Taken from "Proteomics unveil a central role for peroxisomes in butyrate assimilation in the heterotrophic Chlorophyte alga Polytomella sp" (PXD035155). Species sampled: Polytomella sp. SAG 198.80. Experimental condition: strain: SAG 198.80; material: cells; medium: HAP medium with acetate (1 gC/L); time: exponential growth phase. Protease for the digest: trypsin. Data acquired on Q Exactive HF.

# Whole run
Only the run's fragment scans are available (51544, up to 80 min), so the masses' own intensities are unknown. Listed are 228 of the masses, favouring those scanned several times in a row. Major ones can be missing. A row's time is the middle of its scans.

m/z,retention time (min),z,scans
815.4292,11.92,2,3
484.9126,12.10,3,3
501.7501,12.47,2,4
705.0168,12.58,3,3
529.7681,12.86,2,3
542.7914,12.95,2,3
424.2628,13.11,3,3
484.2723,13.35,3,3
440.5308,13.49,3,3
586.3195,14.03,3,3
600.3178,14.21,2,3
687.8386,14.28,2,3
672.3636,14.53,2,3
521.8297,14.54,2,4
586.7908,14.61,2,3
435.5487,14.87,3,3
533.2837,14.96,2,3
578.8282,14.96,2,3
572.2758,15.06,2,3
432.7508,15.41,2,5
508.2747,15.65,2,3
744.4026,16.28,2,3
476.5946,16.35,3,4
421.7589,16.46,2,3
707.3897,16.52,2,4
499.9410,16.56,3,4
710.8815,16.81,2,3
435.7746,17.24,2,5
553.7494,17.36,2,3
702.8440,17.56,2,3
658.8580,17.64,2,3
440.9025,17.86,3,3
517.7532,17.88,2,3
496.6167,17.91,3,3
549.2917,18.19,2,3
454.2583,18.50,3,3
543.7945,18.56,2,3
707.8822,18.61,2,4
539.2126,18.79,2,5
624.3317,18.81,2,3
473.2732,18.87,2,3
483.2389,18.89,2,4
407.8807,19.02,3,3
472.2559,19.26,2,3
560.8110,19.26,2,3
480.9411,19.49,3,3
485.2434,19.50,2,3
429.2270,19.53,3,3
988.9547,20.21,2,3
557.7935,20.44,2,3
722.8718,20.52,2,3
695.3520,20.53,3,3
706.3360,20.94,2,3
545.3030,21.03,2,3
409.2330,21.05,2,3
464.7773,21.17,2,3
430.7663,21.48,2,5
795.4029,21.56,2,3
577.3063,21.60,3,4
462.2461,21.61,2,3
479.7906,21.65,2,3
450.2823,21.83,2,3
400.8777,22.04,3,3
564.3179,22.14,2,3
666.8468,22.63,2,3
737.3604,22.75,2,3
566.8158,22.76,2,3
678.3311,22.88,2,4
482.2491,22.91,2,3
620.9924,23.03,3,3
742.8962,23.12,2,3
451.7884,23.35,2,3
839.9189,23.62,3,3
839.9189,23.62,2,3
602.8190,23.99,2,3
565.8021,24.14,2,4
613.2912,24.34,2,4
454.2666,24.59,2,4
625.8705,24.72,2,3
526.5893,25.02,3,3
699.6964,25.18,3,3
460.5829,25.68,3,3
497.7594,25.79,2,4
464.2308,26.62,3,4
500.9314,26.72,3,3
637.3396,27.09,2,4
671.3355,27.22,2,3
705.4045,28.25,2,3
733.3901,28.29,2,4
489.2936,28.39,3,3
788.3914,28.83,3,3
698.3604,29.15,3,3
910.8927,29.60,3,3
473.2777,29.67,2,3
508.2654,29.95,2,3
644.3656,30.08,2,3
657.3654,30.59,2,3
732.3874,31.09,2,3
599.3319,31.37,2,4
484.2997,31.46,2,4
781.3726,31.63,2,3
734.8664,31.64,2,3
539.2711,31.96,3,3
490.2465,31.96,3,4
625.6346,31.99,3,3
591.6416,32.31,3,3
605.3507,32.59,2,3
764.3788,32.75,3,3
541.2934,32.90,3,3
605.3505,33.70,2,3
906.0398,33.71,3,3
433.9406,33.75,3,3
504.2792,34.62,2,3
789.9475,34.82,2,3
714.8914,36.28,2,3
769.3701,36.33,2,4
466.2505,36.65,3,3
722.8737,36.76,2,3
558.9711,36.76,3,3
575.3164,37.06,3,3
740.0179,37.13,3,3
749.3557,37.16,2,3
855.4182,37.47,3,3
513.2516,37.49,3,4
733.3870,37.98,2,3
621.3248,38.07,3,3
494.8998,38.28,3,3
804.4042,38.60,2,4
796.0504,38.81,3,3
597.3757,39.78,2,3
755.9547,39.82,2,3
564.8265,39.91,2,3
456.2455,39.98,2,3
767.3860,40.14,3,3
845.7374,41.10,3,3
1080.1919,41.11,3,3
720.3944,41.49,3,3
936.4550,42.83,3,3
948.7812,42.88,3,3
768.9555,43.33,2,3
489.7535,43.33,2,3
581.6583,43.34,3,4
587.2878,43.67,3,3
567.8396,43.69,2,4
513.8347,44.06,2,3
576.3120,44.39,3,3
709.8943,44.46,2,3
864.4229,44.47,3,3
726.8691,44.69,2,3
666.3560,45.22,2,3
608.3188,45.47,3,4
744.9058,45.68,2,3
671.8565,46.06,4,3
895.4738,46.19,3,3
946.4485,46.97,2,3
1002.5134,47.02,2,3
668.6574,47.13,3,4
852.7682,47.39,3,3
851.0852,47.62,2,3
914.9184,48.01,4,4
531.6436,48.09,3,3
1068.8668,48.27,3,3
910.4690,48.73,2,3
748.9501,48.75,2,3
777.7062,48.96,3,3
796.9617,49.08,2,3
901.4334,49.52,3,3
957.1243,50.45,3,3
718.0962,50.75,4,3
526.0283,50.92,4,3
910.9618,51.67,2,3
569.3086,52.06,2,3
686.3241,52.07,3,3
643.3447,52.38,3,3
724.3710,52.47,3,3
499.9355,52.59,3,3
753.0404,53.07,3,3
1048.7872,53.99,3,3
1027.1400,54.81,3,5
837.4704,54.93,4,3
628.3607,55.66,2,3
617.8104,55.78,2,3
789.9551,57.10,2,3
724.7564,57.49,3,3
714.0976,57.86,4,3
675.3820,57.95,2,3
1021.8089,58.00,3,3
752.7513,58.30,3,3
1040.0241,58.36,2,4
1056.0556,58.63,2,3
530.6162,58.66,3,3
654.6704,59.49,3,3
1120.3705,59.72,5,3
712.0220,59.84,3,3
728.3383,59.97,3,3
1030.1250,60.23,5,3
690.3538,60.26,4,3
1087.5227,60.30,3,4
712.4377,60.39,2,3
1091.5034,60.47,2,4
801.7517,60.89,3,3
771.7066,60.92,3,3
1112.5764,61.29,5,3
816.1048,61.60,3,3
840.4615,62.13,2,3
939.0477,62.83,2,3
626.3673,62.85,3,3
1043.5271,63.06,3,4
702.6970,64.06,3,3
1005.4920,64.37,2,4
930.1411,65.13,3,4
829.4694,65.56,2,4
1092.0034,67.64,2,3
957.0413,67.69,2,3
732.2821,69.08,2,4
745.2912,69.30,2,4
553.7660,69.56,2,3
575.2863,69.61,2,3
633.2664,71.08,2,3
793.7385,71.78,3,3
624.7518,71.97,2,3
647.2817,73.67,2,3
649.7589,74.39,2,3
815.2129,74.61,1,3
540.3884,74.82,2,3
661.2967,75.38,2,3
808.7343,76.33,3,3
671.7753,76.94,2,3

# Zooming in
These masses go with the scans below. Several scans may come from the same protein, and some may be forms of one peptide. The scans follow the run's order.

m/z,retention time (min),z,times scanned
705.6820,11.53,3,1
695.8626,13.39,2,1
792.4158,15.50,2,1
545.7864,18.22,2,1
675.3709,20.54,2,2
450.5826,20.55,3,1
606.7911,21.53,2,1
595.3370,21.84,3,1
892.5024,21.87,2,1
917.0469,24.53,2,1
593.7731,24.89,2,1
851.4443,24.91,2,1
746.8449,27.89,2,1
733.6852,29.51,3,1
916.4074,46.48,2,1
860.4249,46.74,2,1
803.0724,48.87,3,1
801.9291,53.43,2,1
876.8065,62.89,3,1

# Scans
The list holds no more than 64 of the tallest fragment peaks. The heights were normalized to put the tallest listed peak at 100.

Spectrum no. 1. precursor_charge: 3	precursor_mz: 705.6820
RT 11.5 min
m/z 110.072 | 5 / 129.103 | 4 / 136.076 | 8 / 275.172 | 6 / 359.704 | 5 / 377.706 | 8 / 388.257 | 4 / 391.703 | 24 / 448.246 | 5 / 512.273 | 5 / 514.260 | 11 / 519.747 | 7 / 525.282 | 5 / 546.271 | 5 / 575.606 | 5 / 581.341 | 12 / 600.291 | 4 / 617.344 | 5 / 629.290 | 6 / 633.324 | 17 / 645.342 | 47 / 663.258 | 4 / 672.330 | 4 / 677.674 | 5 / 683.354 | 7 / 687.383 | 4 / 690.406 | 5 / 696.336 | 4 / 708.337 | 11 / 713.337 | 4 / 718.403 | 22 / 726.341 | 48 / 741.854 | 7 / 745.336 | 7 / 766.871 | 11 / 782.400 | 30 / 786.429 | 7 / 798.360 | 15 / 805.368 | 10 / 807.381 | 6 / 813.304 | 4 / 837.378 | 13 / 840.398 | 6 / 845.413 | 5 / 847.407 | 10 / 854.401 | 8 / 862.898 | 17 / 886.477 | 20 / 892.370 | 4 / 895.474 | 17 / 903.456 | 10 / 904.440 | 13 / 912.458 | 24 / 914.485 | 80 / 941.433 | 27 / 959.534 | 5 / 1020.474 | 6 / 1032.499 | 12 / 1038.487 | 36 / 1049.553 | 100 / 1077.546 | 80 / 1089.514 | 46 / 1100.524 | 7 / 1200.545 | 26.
Proposed sequence: YQGIRPAAGYPSQPDHTEK (prob. 0.99)
Ion assignments: {"imm H": 110.072, "y1-H2O": 129.103, "imm Y": 136.076, "y4": 514.260, "y9^2": 519.747, "y5": 629.290, "y6-H2O": 708.337, "y6": 726.341, "b7": 786.429, "y7-NH3": 837.378, "y7": 854.401, "y17-H2O^2": 903.456, "y17^2": 912.458, "b9": 914.485, "y8": 941.433, "y9-H2O": 1020.474, "y9": 1038.487, "a10": 1049.553, "b10": 1077.546}

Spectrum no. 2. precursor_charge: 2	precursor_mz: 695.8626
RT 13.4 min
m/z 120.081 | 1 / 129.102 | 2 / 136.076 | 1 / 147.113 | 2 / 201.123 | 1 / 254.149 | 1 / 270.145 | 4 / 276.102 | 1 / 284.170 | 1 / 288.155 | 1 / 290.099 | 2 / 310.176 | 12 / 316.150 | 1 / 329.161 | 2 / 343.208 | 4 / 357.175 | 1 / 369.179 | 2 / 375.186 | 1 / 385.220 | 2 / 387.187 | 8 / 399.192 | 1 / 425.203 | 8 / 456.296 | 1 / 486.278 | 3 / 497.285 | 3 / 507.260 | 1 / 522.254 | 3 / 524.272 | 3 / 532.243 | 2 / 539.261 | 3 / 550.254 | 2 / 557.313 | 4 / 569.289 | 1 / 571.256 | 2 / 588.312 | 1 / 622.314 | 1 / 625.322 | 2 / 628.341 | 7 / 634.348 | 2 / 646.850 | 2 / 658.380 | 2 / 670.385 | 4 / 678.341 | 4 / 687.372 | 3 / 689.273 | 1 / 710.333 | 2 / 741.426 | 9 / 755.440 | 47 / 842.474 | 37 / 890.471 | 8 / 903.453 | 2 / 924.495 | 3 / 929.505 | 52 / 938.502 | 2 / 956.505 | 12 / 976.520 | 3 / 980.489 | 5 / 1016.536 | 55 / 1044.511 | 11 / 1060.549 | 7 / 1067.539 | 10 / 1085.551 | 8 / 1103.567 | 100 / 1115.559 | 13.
Proposed sequence: SSISSSSPTTIAPR (prob. 0.99)
Ion assignments: {"internal-SI": 201.123, "b3-H2O": 270.145, "b3": 288.155, "y3": 343.208, "b4-H2O": 357.175, "b4": 375.186, "internal-SPTT": 387.187, "y4": 456.296, "y7": 755.440, "y8": 842.474, "y9": 929.505, "y10": 1016.536, "y11-H2O": 1085.551, "y11": 1103.567}

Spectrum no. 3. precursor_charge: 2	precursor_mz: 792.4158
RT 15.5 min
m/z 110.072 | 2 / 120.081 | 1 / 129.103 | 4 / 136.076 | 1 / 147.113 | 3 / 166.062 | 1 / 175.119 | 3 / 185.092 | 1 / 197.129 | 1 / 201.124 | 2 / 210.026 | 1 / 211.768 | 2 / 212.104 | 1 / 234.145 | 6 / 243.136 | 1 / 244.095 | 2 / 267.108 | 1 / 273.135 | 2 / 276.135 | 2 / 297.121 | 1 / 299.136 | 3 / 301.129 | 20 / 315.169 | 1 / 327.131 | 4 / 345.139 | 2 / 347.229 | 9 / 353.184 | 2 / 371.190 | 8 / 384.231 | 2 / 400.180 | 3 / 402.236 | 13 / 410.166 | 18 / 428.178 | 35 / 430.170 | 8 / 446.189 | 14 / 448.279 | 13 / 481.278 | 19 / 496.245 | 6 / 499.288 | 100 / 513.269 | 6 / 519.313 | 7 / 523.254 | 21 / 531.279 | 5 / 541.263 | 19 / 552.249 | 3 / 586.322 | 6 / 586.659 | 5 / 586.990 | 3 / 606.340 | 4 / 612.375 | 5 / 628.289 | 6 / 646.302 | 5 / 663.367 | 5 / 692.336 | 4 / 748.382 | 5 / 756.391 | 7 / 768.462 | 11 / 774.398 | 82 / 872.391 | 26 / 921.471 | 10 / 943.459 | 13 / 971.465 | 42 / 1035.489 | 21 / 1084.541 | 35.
Proposed sequence: YHEGQSLGVIPPGTK picked at isotope +1 (prob. 0.99)
Ion assignments: {"imm H": 110.072, "y1-H2O": 129.103, "imm Y": 136.076, "y1": 147.113, "internal-SL": 201.124, "internal-HE": 267.108, "a2": 273.135, "b2": 301.129, "internal-PPGT": 353.184, "y4-H2O": 384.231, "y4": 402.236, "b3": 430.170, "y5-H2O": 481.278, "y5": 499.288, "y6": 612.375, "y8": 768.462, "b8": 872.391, "a9": 943.459, "b9": 971.465, "b10": 1084.541}

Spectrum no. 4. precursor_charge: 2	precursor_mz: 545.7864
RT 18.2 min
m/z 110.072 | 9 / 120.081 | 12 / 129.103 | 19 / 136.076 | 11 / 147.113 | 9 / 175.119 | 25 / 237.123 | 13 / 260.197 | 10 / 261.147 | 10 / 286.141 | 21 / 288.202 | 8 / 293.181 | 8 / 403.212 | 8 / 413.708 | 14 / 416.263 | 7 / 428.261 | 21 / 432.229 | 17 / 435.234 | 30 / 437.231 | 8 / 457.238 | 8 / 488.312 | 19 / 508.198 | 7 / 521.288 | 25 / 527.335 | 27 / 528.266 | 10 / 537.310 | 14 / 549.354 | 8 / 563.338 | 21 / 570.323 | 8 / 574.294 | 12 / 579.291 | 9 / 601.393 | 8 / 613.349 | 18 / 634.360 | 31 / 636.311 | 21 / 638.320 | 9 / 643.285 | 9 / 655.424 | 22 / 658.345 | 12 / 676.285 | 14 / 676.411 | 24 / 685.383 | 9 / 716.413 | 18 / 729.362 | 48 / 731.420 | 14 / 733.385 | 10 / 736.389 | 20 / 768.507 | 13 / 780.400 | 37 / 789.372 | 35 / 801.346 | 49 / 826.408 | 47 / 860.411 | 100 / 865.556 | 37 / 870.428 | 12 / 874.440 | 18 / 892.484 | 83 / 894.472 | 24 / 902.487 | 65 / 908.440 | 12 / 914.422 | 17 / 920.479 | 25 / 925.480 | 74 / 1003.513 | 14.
Proposed sequence: STGEDIEVLK (prob. 0.90)
Ion assignments: {"y1-H2O": 129.103, "y1": 147.113, "y2": 260.197, "y4": 488.312, "y5": 601.393, "y6": 716.413, "y8": 902.487}

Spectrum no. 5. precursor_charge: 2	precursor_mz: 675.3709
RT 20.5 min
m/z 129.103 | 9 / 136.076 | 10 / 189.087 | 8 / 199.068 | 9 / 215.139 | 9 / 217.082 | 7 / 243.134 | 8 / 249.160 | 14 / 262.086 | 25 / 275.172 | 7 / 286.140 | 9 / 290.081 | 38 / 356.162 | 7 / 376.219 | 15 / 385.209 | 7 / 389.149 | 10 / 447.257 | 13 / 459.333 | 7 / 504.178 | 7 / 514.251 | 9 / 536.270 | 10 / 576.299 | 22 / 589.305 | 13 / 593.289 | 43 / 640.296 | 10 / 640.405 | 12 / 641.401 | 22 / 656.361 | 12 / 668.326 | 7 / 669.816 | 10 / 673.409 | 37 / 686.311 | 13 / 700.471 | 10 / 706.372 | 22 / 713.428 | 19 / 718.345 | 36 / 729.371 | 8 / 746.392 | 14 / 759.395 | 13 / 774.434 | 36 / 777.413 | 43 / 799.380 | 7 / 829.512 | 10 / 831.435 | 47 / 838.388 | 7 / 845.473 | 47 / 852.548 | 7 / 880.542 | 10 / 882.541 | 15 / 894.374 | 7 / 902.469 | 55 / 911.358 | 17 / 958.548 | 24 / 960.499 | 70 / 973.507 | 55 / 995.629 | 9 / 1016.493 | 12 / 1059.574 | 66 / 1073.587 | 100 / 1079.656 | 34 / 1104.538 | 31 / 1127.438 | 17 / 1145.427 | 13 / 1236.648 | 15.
Proposed sequence: LYDEELQALKK (prob. 0.90)
Ion assignments: {"y1-H2O": 129.103, "imm Y": 136.076, "a2": 249.160, "y4": 459.333, "y6": 700.471, "y7": 829.512, "y8": 958.548, "y9": 1073.587, "y10": 1236.648}

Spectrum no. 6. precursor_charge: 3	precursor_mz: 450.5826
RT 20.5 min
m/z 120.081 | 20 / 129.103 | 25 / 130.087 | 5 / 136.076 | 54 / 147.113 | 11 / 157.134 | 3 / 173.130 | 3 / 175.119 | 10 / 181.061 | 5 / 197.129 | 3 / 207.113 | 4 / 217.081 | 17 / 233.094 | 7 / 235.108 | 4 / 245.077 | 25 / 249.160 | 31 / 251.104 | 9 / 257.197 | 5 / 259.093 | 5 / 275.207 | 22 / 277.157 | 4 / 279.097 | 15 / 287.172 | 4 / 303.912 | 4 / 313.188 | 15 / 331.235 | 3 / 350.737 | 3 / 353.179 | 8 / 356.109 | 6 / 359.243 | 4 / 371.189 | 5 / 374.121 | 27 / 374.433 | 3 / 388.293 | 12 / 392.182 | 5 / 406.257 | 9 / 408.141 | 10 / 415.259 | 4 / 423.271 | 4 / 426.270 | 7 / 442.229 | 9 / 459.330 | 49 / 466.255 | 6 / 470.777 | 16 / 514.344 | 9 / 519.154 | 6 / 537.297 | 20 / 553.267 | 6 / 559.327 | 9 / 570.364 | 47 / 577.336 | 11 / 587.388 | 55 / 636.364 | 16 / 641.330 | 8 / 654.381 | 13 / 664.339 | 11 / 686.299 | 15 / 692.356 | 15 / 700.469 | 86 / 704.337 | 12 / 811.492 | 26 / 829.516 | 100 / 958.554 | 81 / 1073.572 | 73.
The same neutral mass as scan 5, at another charge and at about the same time. Shared peaks include scan 5's y4, y6, y7, y8 and y9.
Proposed sequence: LYDEELQALKK (prob. 0.99)
Ion assignments: {"y1-H2O": 129.103, "y1-NH3": 130.087, "imm Y": 136.076, "y1": 147.113, "internal-DE-CO": 217.081, "internal-DE": 245.077, "a2": 249.160, "internal-YD-CO": 251.104, "y2-H2O": 257.197, "internal-EE": 259.093, "y2": 275.207, "b2": 277.157, "internal-YD": 279.097, "internal-LQA": 313.188, "y6^2": 350.737, "internal-DEE-H2O": 356.109, "internal-DEE": 374.121, "y3": 388.293, "b3": 392.182, "y7-H2O^2": 406.257, "internal-YDE": 408.141, "y7^2": 415.259, "internal-LQAL": 426.270, "internal-ELQA": 442.229, "y4": 459.330, "y8-H2O^2": 470.777, "y9^2": 537.297, "y5-NH3": 570.364, "y5": 587.388, "y6": 700.469, "y7-H2O": 811.492, "y7": 829.516, "y8": 958.554, "y9": 1073.572}

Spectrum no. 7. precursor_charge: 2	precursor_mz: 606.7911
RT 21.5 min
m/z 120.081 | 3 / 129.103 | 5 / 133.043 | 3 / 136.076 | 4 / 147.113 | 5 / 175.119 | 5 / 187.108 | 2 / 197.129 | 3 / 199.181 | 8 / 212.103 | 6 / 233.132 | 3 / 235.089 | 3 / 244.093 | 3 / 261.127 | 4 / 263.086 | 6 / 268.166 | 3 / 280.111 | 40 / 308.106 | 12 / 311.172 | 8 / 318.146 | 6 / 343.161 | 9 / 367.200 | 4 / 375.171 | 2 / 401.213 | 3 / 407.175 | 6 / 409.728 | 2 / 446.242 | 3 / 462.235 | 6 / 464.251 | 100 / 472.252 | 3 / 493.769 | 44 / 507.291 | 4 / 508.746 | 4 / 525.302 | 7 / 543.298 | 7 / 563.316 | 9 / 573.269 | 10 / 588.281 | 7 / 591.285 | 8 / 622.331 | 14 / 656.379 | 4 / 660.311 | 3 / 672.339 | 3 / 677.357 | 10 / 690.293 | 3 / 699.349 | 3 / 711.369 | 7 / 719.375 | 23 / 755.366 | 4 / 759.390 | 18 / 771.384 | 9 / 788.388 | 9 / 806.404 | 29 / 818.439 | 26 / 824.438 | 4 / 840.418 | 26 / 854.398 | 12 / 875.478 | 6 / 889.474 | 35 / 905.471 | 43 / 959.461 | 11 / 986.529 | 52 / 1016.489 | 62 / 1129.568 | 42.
Proposed sequence: C(cam)FVENVPGYK (prob. 0.99)
Ion assignments: {"imm F": 120.081, "y1-H2O": 129.103, "a1": 133.043, "imm Y": 136.076, "y1": 147.113, "a2": 280.111, "b2": 308.106, "internal-NVP": 311.172, "internal-PGY": 318.146, "internal-VEN": 343.161, "y3": 367.200, "b3": 407.175, "y4-H2O": 446.242, "y4": 464.251, "y5": 563.316, "y6": 677.357, "y7-H2O": 788.388, "y7": 806.404, "y8": 905.471}
Probable second peptide in the scan: LIPAVKEWEK, charge 2, m/z 606.85; its peaks: y3 462.235, y5 719.375, y6 818.439, y7 889.474, y8 986.529

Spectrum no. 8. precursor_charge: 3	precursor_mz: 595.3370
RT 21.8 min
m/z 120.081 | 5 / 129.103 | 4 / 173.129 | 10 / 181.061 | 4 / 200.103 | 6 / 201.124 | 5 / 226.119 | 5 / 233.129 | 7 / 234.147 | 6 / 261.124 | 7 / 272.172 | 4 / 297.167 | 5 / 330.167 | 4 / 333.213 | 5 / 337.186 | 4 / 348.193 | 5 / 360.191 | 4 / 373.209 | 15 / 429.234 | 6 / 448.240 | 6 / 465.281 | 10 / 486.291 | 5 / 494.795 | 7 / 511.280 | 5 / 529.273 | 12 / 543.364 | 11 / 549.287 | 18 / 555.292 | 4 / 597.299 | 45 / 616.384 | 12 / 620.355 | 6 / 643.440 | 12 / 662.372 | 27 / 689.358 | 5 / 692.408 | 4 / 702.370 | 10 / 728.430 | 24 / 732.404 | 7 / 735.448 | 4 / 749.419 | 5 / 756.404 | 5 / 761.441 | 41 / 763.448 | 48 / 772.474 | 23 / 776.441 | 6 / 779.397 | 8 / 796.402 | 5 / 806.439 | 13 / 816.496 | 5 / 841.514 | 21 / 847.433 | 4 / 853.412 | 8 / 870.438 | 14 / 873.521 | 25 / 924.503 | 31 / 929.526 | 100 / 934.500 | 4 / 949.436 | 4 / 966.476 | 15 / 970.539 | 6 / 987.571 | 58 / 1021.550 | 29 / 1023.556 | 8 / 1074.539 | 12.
Proposed sequence: AQVKPAPAPYVLTDVSK (prob. 0.99)
Ion assignments: {"y1-H2O": 129.103, "b2": 200.103, "y2": 234.147, "internal-LTD": 330.167, "y3": 333.213, "internal-PAPA": 337.186, "internal-PYV": 360.191, "internal-VLTD": 429.234, "y4": 448.240, "y9^2": 511.280, "y5": 549.287, "internal-PAPAPY": 597.299, "y6": 662.372, "b7": 692.408, "a8": 735.448, "y7": 761.441, "b8": 763.448, "y8": 924.503, "y9": 1021.550, "b10": 1023.556}

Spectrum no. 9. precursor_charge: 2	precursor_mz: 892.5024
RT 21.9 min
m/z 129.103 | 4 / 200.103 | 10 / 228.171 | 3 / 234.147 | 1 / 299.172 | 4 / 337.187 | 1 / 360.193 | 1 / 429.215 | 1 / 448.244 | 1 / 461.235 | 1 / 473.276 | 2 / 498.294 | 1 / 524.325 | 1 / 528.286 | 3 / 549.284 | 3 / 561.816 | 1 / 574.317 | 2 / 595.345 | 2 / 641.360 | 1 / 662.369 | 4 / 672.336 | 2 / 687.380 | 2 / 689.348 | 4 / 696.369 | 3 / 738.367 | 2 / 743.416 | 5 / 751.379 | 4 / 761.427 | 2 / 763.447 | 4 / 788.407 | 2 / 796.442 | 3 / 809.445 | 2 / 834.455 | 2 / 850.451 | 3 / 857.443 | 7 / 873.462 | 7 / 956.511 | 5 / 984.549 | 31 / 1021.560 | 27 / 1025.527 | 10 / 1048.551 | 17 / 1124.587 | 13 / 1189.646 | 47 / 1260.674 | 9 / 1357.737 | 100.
Same neutral mass as scan 8, in a different charge state and at about the same time. Recurring here: that scan's b2, b8, y2, y4, y5, y6, y7 and y9.
Proposed sequence: AQVKPAPAPYVLTDVSK (prob. 0.99)
Ion assignments: {"y1-H2O": 129.103, "b2": 200.103, "internal-VK": 228.171, "y2": 234.147, "b3": 299.172, "internal-PAPA": 337.187, "internal-PYV": 360.193, "internal-PAPY": 429.215, "y4": 448.244, "internal-PYVL": 473.276, "b5": 524.325, "internal-PAPYV": 528.286, "y5": 549.284, "b11^2": 561.816, "b6": 595.345, "y6": 662.369, "internal-PYVLTD": 689.348, "y14^2": 743.416, "y7": 761.427, "b8": 763.447, "y9": 1021.560, "y11": 1189.646, "y12": 1260.674, "y13": 1357.737}

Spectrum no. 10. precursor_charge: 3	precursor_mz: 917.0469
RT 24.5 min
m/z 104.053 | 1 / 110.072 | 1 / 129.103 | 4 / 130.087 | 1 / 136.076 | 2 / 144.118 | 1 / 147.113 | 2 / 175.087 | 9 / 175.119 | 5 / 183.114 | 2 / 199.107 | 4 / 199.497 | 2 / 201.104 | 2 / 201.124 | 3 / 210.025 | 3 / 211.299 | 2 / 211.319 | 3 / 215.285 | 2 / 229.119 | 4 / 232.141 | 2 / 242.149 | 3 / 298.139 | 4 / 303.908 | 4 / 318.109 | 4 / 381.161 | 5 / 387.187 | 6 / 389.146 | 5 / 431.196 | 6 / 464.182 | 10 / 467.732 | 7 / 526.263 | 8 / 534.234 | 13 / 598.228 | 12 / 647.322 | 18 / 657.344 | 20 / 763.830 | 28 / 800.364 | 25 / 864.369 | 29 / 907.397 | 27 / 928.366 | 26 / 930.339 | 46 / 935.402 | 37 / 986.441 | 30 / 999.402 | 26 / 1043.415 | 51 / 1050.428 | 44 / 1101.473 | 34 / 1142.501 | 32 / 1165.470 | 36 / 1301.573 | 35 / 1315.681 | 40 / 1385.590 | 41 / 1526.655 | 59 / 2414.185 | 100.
Proposed sequence: no peptide assigned

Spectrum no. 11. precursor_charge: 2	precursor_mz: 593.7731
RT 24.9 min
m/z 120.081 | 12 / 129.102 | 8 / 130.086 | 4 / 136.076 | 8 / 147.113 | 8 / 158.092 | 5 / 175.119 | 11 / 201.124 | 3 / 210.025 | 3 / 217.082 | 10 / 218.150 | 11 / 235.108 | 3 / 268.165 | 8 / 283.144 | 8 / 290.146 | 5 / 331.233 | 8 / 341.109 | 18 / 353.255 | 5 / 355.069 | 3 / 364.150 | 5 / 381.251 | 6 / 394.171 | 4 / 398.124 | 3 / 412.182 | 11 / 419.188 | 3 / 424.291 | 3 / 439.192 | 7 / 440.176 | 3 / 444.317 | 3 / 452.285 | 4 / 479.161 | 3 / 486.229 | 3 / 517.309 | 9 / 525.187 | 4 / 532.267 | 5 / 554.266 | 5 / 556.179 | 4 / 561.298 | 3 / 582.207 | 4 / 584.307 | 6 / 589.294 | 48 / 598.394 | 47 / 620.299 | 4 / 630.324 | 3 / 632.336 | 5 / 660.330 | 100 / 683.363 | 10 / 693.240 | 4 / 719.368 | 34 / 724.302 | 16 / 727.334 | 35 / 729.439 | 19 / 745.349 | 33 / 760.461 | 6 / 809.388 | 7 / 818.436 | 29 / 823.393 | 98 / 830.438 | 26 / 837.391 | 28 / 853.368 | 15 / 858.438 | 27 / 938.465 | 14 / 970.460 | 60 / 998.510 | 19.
Proposed sequence: TDFYAGLEDR (prob. 0.99)
Ion assignments: {"imm F": 120.081, "imm Y": 136.076, "y1-NH3": 158.092, "y1": 175.119, "b2": 217.082, "internal-YA": 235.108, "y2": 290.146, "b3": 364.150, "y3": 419.188, "y4": 532.267, "y5": 589.294, "y6": 660.330, "y7": 823.393, "y8": 970.460}
Probable second peptide in the scan: RDDVTASLVVSDQTLR, charge 3, m/z 592.32; its peaks: b4 486.229, y4 517.309, y5 632.336, y6 719.368, b7 745.349, y7 818.436

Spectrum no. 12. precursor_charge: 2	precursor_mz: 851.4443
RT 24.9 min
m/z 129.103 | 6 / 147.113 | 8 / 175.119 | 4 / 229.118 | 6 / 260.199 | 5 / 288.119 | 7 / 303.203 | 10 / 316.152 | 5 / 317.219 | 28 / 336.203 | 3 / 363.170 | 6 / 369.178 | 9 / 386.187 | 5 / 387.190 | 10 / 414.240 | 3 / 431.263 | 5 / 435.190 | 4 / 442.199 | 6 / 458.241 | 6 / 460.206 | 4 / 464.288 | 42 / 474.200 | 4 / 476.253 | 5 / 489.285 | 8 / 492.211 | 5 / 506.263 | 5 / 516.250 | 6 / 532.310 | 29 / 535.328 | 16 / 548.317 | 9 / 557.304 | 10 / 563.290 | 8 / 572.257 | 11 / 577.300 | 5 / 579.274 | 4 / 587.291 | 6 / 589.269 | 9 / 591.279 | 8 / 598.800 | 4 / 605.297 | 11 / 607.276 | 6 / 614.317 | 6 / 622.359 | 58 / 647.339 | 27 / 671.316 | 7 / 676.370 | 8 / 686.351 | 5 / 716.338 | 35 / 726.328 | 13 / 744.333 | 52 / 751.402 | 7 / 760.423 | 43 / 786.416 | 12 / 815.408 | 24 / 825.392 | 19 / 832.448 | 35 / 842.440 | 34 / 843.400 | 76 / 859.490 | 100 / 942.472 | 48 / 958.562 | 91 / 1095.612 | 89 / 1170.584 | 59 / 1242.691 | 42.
Proposed sequence: ATGETFHVVLDTQGVK (prob. 0.99)
Ion assignments: {"y1-H2O": 129.103, "y1": 147.113, "internal-LD": 229.118, "internal-TGE": 288.119, "y3": 303.203, "internal-HVV": 336.203, "y4-NH3": 414.240, "y4": 431.263, "internal-GETF": 435.190, "b5-H2O": 442.199, "b5": 460.206, "y5": 532.310, "y10^2": 548.317, "b6-H2O": 589.269, "b6": 607.276, "y6": 647.339, "a7": 716.338, "b7-H2O": 726.328, "b7": 744.333, "y7": 760.423, "a8": 815.408, "b8-H2O": 825.392, "precursor-H2O^2": 842.440, "b8": 843.400, "y8": 859.490, "b9": 942.472, "y9": 958.562, "y10": 1095.612, "b11": 1170.584, "y11": 1242.691}

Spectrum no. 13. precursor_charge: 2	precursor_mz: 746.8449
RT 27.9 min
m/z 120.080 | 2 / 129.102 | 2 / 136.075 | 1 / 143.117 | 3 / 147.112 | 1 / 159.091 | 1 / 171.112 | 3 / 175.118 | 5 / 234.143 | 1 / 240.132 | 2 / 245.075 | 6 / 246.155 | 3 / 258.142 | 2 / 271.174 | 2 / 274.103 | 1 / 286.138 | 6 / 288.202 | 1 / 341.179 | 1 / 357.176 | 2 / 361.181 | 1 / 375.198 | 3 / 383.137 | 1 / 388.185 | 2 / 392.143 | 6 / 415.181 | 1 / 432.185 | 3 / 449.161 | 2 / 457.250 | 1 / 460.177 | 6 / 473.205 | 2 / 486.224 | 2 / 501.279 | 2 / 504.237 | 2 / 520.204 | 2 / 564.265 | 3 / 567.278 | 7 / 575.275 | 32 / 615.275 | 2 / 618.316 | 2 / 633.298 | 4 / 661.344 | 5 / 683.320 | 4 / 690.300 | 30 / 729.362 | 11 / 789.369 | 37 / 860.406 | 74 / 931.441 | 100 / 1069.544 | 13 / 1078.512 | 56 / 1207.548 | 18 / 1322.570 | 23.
Proposed sequence: GIDEFAAVDAEEAR (prob. 0.99)
Ion assignments: {"imm F": 120.080, "a2": 143.117, "b2": 171.112, "y1": 175.118, "internal-DE": 245.075, "y2": 246.155, "a3": 258.142, "b3": 286.138, "internal-AAVD": 357.176, "y3": 375.198, "internal-DEF": 392.143, "b4": 415.181, "y4-H2O": 486.224, "y4": 504.237, "y5": 575.275, "b6-H2O": 615.275, "y6": 690.300, "y7": 789.369, "y8": 860.406, "y9": 931.441, "y10": 1078.512, "y11": 1207.548, "y12": 1322.570}

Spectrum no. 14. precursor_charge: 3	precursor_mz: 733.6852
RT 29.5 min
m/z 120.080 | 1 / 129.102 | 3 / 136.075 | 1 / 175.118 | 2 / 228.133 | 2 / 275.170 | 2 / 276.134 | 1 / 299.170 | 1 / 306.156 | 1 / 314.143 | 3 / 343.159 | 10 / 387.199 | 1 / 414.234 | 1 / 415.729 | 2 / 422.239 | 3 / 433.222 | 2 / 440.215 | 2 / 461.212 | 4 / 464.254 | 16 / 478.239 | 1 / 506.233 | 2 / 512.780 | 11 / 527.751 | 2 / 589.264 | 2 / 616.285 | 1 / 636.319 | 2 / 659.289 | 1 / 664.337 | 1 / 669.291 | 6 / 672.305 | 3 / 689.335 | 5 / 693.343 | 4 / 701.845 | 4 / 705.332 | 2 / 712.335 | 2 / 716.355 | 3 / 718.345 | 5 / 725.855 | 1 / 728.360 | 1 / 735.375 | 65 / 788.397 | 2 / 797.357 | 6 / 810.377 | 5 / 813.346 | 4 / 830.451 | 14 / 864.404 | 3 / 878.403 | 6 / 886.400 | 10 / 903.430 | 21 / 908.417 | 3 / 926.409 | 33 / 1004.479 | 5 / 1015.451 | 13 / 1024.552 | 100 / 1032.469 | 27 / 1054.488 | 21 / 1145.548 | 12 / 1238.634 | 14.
Proposed sequence: QRQEFVDEIKEQYAEMR (prob. 0.99)
Ion assignments: {"imm F": 120.080, "imm Y": 136.075, "y1": 175.118, "y2": 306.156, "y4": 506.233, "y8^2": 527.751, "y5": 669.291, "b5-NH3": 672.305, "b5": 689.335, "b11-NH3^2": 693.343, "b11^2": 701.845, "b6": 788.397, "y6": 797.357, "b7-NH3": 886.400, "b7": 903.430, "y7": 926.409, "a8": 1004.479, "b8-NH3": 1015.451, "b8": 1032.469, "y8": 1054.488, "b9": 1145.548}

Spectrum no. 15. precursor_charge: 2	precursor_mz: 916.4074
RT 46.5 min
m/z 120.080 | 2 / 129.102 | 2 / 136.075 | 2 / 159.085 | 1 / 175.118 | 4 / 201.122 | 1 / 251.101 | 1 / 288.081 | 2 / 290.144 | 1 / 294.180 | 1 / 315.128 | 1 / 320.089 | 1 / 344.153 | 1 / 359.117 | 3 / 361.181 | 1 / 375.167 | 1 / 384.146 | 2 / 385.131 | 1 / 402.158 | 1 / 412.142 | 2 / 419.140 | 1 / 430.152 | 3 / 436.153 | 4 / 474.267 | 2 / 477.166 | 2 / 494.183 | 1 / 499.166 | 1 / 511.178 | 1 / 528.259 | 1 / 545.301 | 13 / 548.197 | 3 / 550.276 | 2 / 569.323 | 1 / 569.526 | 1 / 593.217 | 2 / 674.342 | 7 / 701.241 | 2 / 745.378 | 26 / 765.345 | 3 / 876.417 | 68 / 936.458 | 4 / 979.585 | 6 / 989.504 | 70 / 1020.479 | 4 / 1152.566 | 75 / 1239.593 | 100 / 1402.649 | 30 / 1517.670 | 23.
Proposed sequence: AAGDDYSYIMAEALADR (prob. 0.99)
Ion assignments: {"imm Y": 136.075, "y1": 175.118, "internal-YS": 251.101, "internal-GDD": 288.081, "y2": 290.144, "b4": 315.128, "y3-NH3": 344.153, "internal-AGDD": 359.117, "y3": 361.181, "a5": 402.158, "b5-H2O": 412.142, "b5": 430.152, "y4": 474.267, "y5": 545.301, "b6": 593.217, "y6": 674.342, "y7": 745.378, "y8": 876.417, "y9": 989.504, "y10": 1152.566, "y11": 1239.593, "y12": 1402.649}

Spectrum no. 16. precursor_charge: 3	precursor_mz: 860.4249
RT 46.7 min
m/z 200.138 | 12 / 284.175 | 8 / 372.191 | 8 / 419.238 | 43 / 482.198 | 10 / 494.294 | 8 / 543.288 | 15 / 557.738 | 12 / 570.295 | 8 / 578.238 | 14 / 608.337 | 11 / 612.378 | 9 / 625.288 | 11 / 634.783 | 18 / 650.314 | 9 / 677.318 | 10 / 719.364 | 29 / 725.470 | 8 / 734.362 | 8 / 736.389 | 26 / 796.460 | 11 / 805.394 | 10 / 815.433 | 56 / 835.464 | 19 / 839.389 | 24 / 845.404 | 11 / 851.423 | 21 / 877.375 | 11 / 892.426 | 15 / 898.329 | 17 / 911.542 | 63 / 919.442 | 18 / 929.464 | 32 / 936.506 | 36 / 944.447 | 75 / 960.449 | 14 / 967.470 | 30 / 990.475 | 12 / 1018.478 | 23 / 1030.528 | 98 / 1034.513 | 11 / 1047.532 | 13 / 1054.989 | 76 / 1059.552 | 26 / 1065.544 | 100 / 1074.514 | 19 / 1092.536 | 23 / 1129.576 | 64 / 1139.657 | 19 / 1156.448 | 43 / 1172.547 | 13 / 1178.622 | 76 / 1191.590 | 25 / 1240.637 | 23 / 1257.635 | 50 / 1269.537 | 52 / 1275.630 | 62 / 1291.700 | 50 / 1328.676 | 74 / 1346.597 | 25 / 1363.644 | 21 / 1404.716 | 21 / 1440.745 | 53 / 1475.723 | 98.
Proposed sequence: Q(deam)VEDGEEEKEILLETVQNAYLK picked at isotope +1 (prob. 0.75); or QVEDGEEEKEILLETVQNAYLK picked at isotope +2 (prob. 0.15)
A deamidated peptide is hard to tell from a heavier isotope of the unmodified one.
Ion assignments for the leading candidate: {"y4": 494.294, "y5": 608.337, "y6-NH3": 719.364, "y6": 736.389, "y7": 835.464, "y8": 936.506, "y9-H2O": 1047.532, "y9": 1065.544, "b10-H2O": 1156.448, "y10": 1178.622, "b11-H2O": 1269.537, "y11": 1291.700}

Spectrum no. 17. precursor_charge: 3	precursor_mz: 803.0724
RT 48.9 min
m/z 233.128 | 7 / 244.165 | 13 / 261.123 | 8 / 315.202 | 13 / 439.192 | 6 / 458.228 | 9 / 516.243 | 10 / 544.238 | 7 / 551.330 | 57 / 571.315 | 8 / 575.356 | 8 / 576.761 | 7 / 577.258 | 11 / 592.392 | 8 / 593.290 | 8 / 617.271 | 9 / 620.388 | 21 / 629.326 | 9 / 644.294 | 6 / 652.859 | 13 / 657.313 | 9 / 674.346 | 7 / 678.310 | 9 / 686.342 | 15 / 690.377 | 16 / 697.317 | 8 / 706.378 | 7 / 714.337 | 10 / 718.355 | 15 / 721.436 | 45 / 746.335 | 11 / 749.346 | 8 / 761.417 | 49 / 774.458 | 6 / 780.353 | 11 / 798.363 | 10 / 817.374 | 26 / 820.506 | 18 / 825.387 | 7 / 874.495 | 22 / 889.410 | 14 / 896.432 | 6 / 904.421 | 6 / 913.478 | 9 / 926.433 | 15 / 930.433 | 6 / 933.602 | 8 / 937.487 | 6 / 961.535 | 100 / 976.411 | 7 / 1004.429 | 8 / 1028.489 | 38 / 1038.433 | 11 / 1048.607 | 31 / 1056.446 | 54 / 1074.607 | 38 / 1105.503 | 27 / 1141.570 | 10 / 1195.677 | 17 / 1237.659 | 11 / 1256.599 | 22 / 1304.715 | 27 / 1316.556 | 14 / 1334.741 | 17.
Proposed sequence: QQAEKETEEPYLSIADFIAPK (prob. 0.99)
Ion assignments: {"internal-PY-CO": 233.128, "y2": 244.165, "internal-PY": 261.123, "y3": 315.202, "b4-H2O": 439.192, "y5": 575.356, "b10-H2O^2": 576.761, "b10-NH3^2": 577.258, "a6": 686.342, "y6": 690.377, "b6-NH3": 697.317, "b6": 714.337, "y7": 761.417, "b7-NH3": 798.363, "y8": 874.495, "b8-H2O": 926.433, "y9": 961.535, "b9-NH3": 1056.446, "y10": 1074.607, "y11": 1237.659, "b11-NH3": 1316.556, "y12": 1334.741}

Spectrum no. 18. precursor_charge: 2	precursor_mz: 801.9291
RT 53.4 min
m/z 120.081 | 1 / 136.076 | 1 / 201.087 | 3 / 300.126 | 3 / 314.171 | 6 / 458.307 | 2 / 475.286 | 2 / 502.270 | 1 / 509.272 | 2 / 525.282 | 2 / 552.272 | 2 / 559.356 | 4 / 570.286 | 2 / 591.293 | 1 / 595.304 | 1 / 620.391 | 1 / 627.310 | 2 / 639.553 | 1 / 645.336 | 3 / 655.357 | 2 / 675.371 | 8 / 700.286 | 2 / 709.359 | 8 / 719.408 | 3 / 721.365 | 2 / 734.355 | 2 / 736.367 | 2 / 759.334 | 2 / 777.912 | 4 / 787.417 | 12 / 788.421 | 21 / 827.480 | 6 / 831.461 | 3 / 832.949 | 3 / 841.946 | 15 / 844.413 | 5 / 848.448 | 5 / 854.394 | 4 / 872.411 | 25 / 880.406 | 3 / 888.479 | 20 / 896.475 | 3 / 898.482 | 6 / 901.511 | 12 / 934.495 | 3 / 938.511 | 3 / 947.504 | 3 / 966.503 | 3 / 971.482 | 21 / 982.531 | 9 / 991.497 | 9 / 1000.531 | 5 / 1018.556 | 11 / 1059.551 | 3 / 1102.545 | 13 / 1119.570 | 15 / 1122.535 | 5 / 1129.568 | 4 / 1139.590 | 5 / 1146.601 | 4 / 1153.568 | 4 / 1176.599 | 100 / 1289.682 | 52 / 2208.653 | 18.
Proposed sequence: AEILGW(diox)INDTLGLR (prob. 0.90)
Ion assignments: {"b2": 201.087, "b3": 314.171, "y4": 458.307, "y5": 559.356, "y11^2": 645.336, "y7": 788.421, "y8": 901.511, "y9-NH3": 1102.545, "y9": 1119.570, "y10": 1176.599, "y11": 1289.682}

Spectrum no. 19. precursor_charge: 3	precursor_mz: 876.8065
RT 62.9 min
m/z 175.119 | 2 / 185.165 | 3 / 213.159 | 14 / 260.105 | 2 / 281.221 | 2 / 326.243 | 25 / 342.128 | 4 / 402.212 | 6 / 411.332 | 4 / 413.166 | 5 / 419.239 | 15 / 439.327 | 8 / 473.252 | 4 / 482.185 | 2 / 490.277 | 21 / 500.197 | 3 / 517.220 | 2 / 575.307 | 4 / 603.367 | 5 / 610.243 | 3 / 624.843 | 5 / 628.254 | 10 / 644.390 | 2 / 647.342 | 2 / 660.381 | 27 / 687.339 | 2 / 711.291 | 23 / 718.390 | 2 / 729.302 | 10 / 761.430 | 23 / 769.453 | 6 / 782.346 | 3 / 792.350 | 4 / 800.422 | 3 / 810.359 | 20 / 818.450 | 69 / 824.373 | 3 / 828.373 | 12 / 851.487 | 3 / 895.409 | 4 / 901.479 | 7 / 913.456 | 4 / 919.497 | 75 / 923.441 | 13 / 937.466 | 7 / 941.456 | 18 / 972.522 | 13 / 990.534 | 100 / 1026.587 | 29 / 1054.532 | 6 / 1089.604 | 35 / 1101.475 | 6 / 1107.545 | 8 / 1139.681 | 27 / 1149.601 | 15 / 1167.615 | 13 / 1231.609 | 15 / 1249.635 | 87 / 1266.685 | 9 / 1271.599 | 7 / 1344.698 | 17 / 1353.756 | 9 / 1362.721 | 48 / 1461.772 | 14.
Proposed sequence: VLLLPEDASQTVIC(cam)VATGTGIAPFR (prob. 0.99)
Ion assignments: {"y1": 175.119, "a2": 185.165, "b2": 213.159, "internal-C(cam)V": 260.105, "b3": 326.243, "internal-PED": 342.128, "y3-NH3": 402.212, "a4": 411.332, "internal-PEDA": 413.166, "y3": 419.239, "b4": 439.327, "y4-NH3": 473.252, "y4": 490.277, "internal-PEDAS": 500.197, "internal-PEDASQ": 628.254, "y6": 660.381, "y7": 761.430, "y8": 818.450, "b8": 851.487, "y9-H2O": 901.479, "y9": 919.497, "y10-H2O": 972.522, "y10": 990.534, "y11": 1089.604, "b11": 1167.615, "y12": 1249.635, "b12": 1266.685, "y13-H2O": 1344.698, "y13": 1362.721, "y14": 1461.772}

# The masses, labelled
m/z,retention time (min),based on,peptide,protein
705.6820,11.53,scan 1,YQGIRPAAGYPSQPDHTEK,Methionine synthase (A0A7S0UST1)
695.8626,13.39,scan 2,SSISSSSPTTIAPR,Uncharacterized protein (A0A6U0YMX1)
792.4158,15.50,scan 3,YHEGQSLGVIPPGTK picked at isotope +1,ferredoxin--NADP(+) reductase (A0A7S0YNY5)
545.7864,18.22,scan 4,STGEDIEVLK,Methionine synthase (A0A7S0UST1)
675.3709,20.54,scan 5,LYDEELQALKK,ferredoxin--NADP(+) reductase (A0A7S0YNY5)
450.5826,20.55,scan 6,LYDEELQALKK,ferredoxin--NADP(+) reductase (A0A7S0YNY5)
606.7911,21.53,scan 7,C(cam)FVENVPGYK,ferredoxin--NADP(+) reductase (A0A7S0YNY5)
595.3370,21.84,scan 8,AQVKPAPAPYVLTDVSK,ferredoxin--NADP(+) reductase (A0A7S0YNY5)
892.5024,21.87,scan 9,AQVKPAPAPYVLTDVSK,ferredoxin--NADP(+) reductase (A0A7S0YNY5)
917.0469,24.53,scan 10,no label,-
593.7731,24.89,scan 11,TDFYAGLEDR,Methionine synthase (A0A7S0UST1)
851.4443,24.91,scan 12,ATGETFHVVLDTQGVK,ferredoxin--NADP(+) reductase (A0A7S0YNY5)
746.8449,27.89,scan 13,GIDEFAAVDAEEAR,Methionine synthase (A0A7S0UST1)
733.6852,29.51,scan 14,QRQEFVDEIKEQYAEMR,Methionine synthase (A0A7S0UST1)
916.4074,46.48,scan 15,AAGDDYSYIMAEALADR,Methionine synthase (A0A7S0UST1)
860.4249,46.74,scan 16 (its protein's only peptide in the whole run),Q(deam)VEDGEEEKEILLETVQNAYLK picked at isotope +1 (uncertain),S-methyl-5-thioribose kinase (A0A7S0YCZ3) (rests on one peptide)
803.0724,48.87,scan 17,QQAEKETEEPYLSIADFIAPK,Methionine synthase (A0A7S0UST1)
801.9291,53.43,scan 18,AEILGW(diox)INDTLGLR,Uncharacterized protein (A0A6U0YMX1)
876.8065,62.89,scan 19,VLLLPEDASQTVIC(cam)VATGTGIAPFR,ferredoxin--NADP(+) reductase (A0A7S0YNY5)

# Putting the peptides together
- Scans 1, 4, 11, 13, 14, 15 and 17: 7 peptides of Methionine synthase (PPAR00522_LOCUS3576, A0A7S0UST1, Polytomella parva). These scans cover residues 92-105, 309-335, 448-457, 474-494, 533-549 and 585-603 of its 680 residues.
- Scans 2 and 18: 2 peptides of Uncharacterized protein (PPAR00522_LOCUS19758, A0A6U0YMX1, Polytomella parva). These scans cover residues 40-53 and 177-190 of its 288 residues.
- Scans 3, 5, 6, 7, 8, 9, 12 and 19: 6 peptides of ferredoxin--NADP(+) reductase (PPAR00522_LOCUS18055, A0A7S0YNY5, Polytomella parva). These scans cover residues 27-43, 81-111, 189-213, 219-228 and 246-256 of its 348 residues.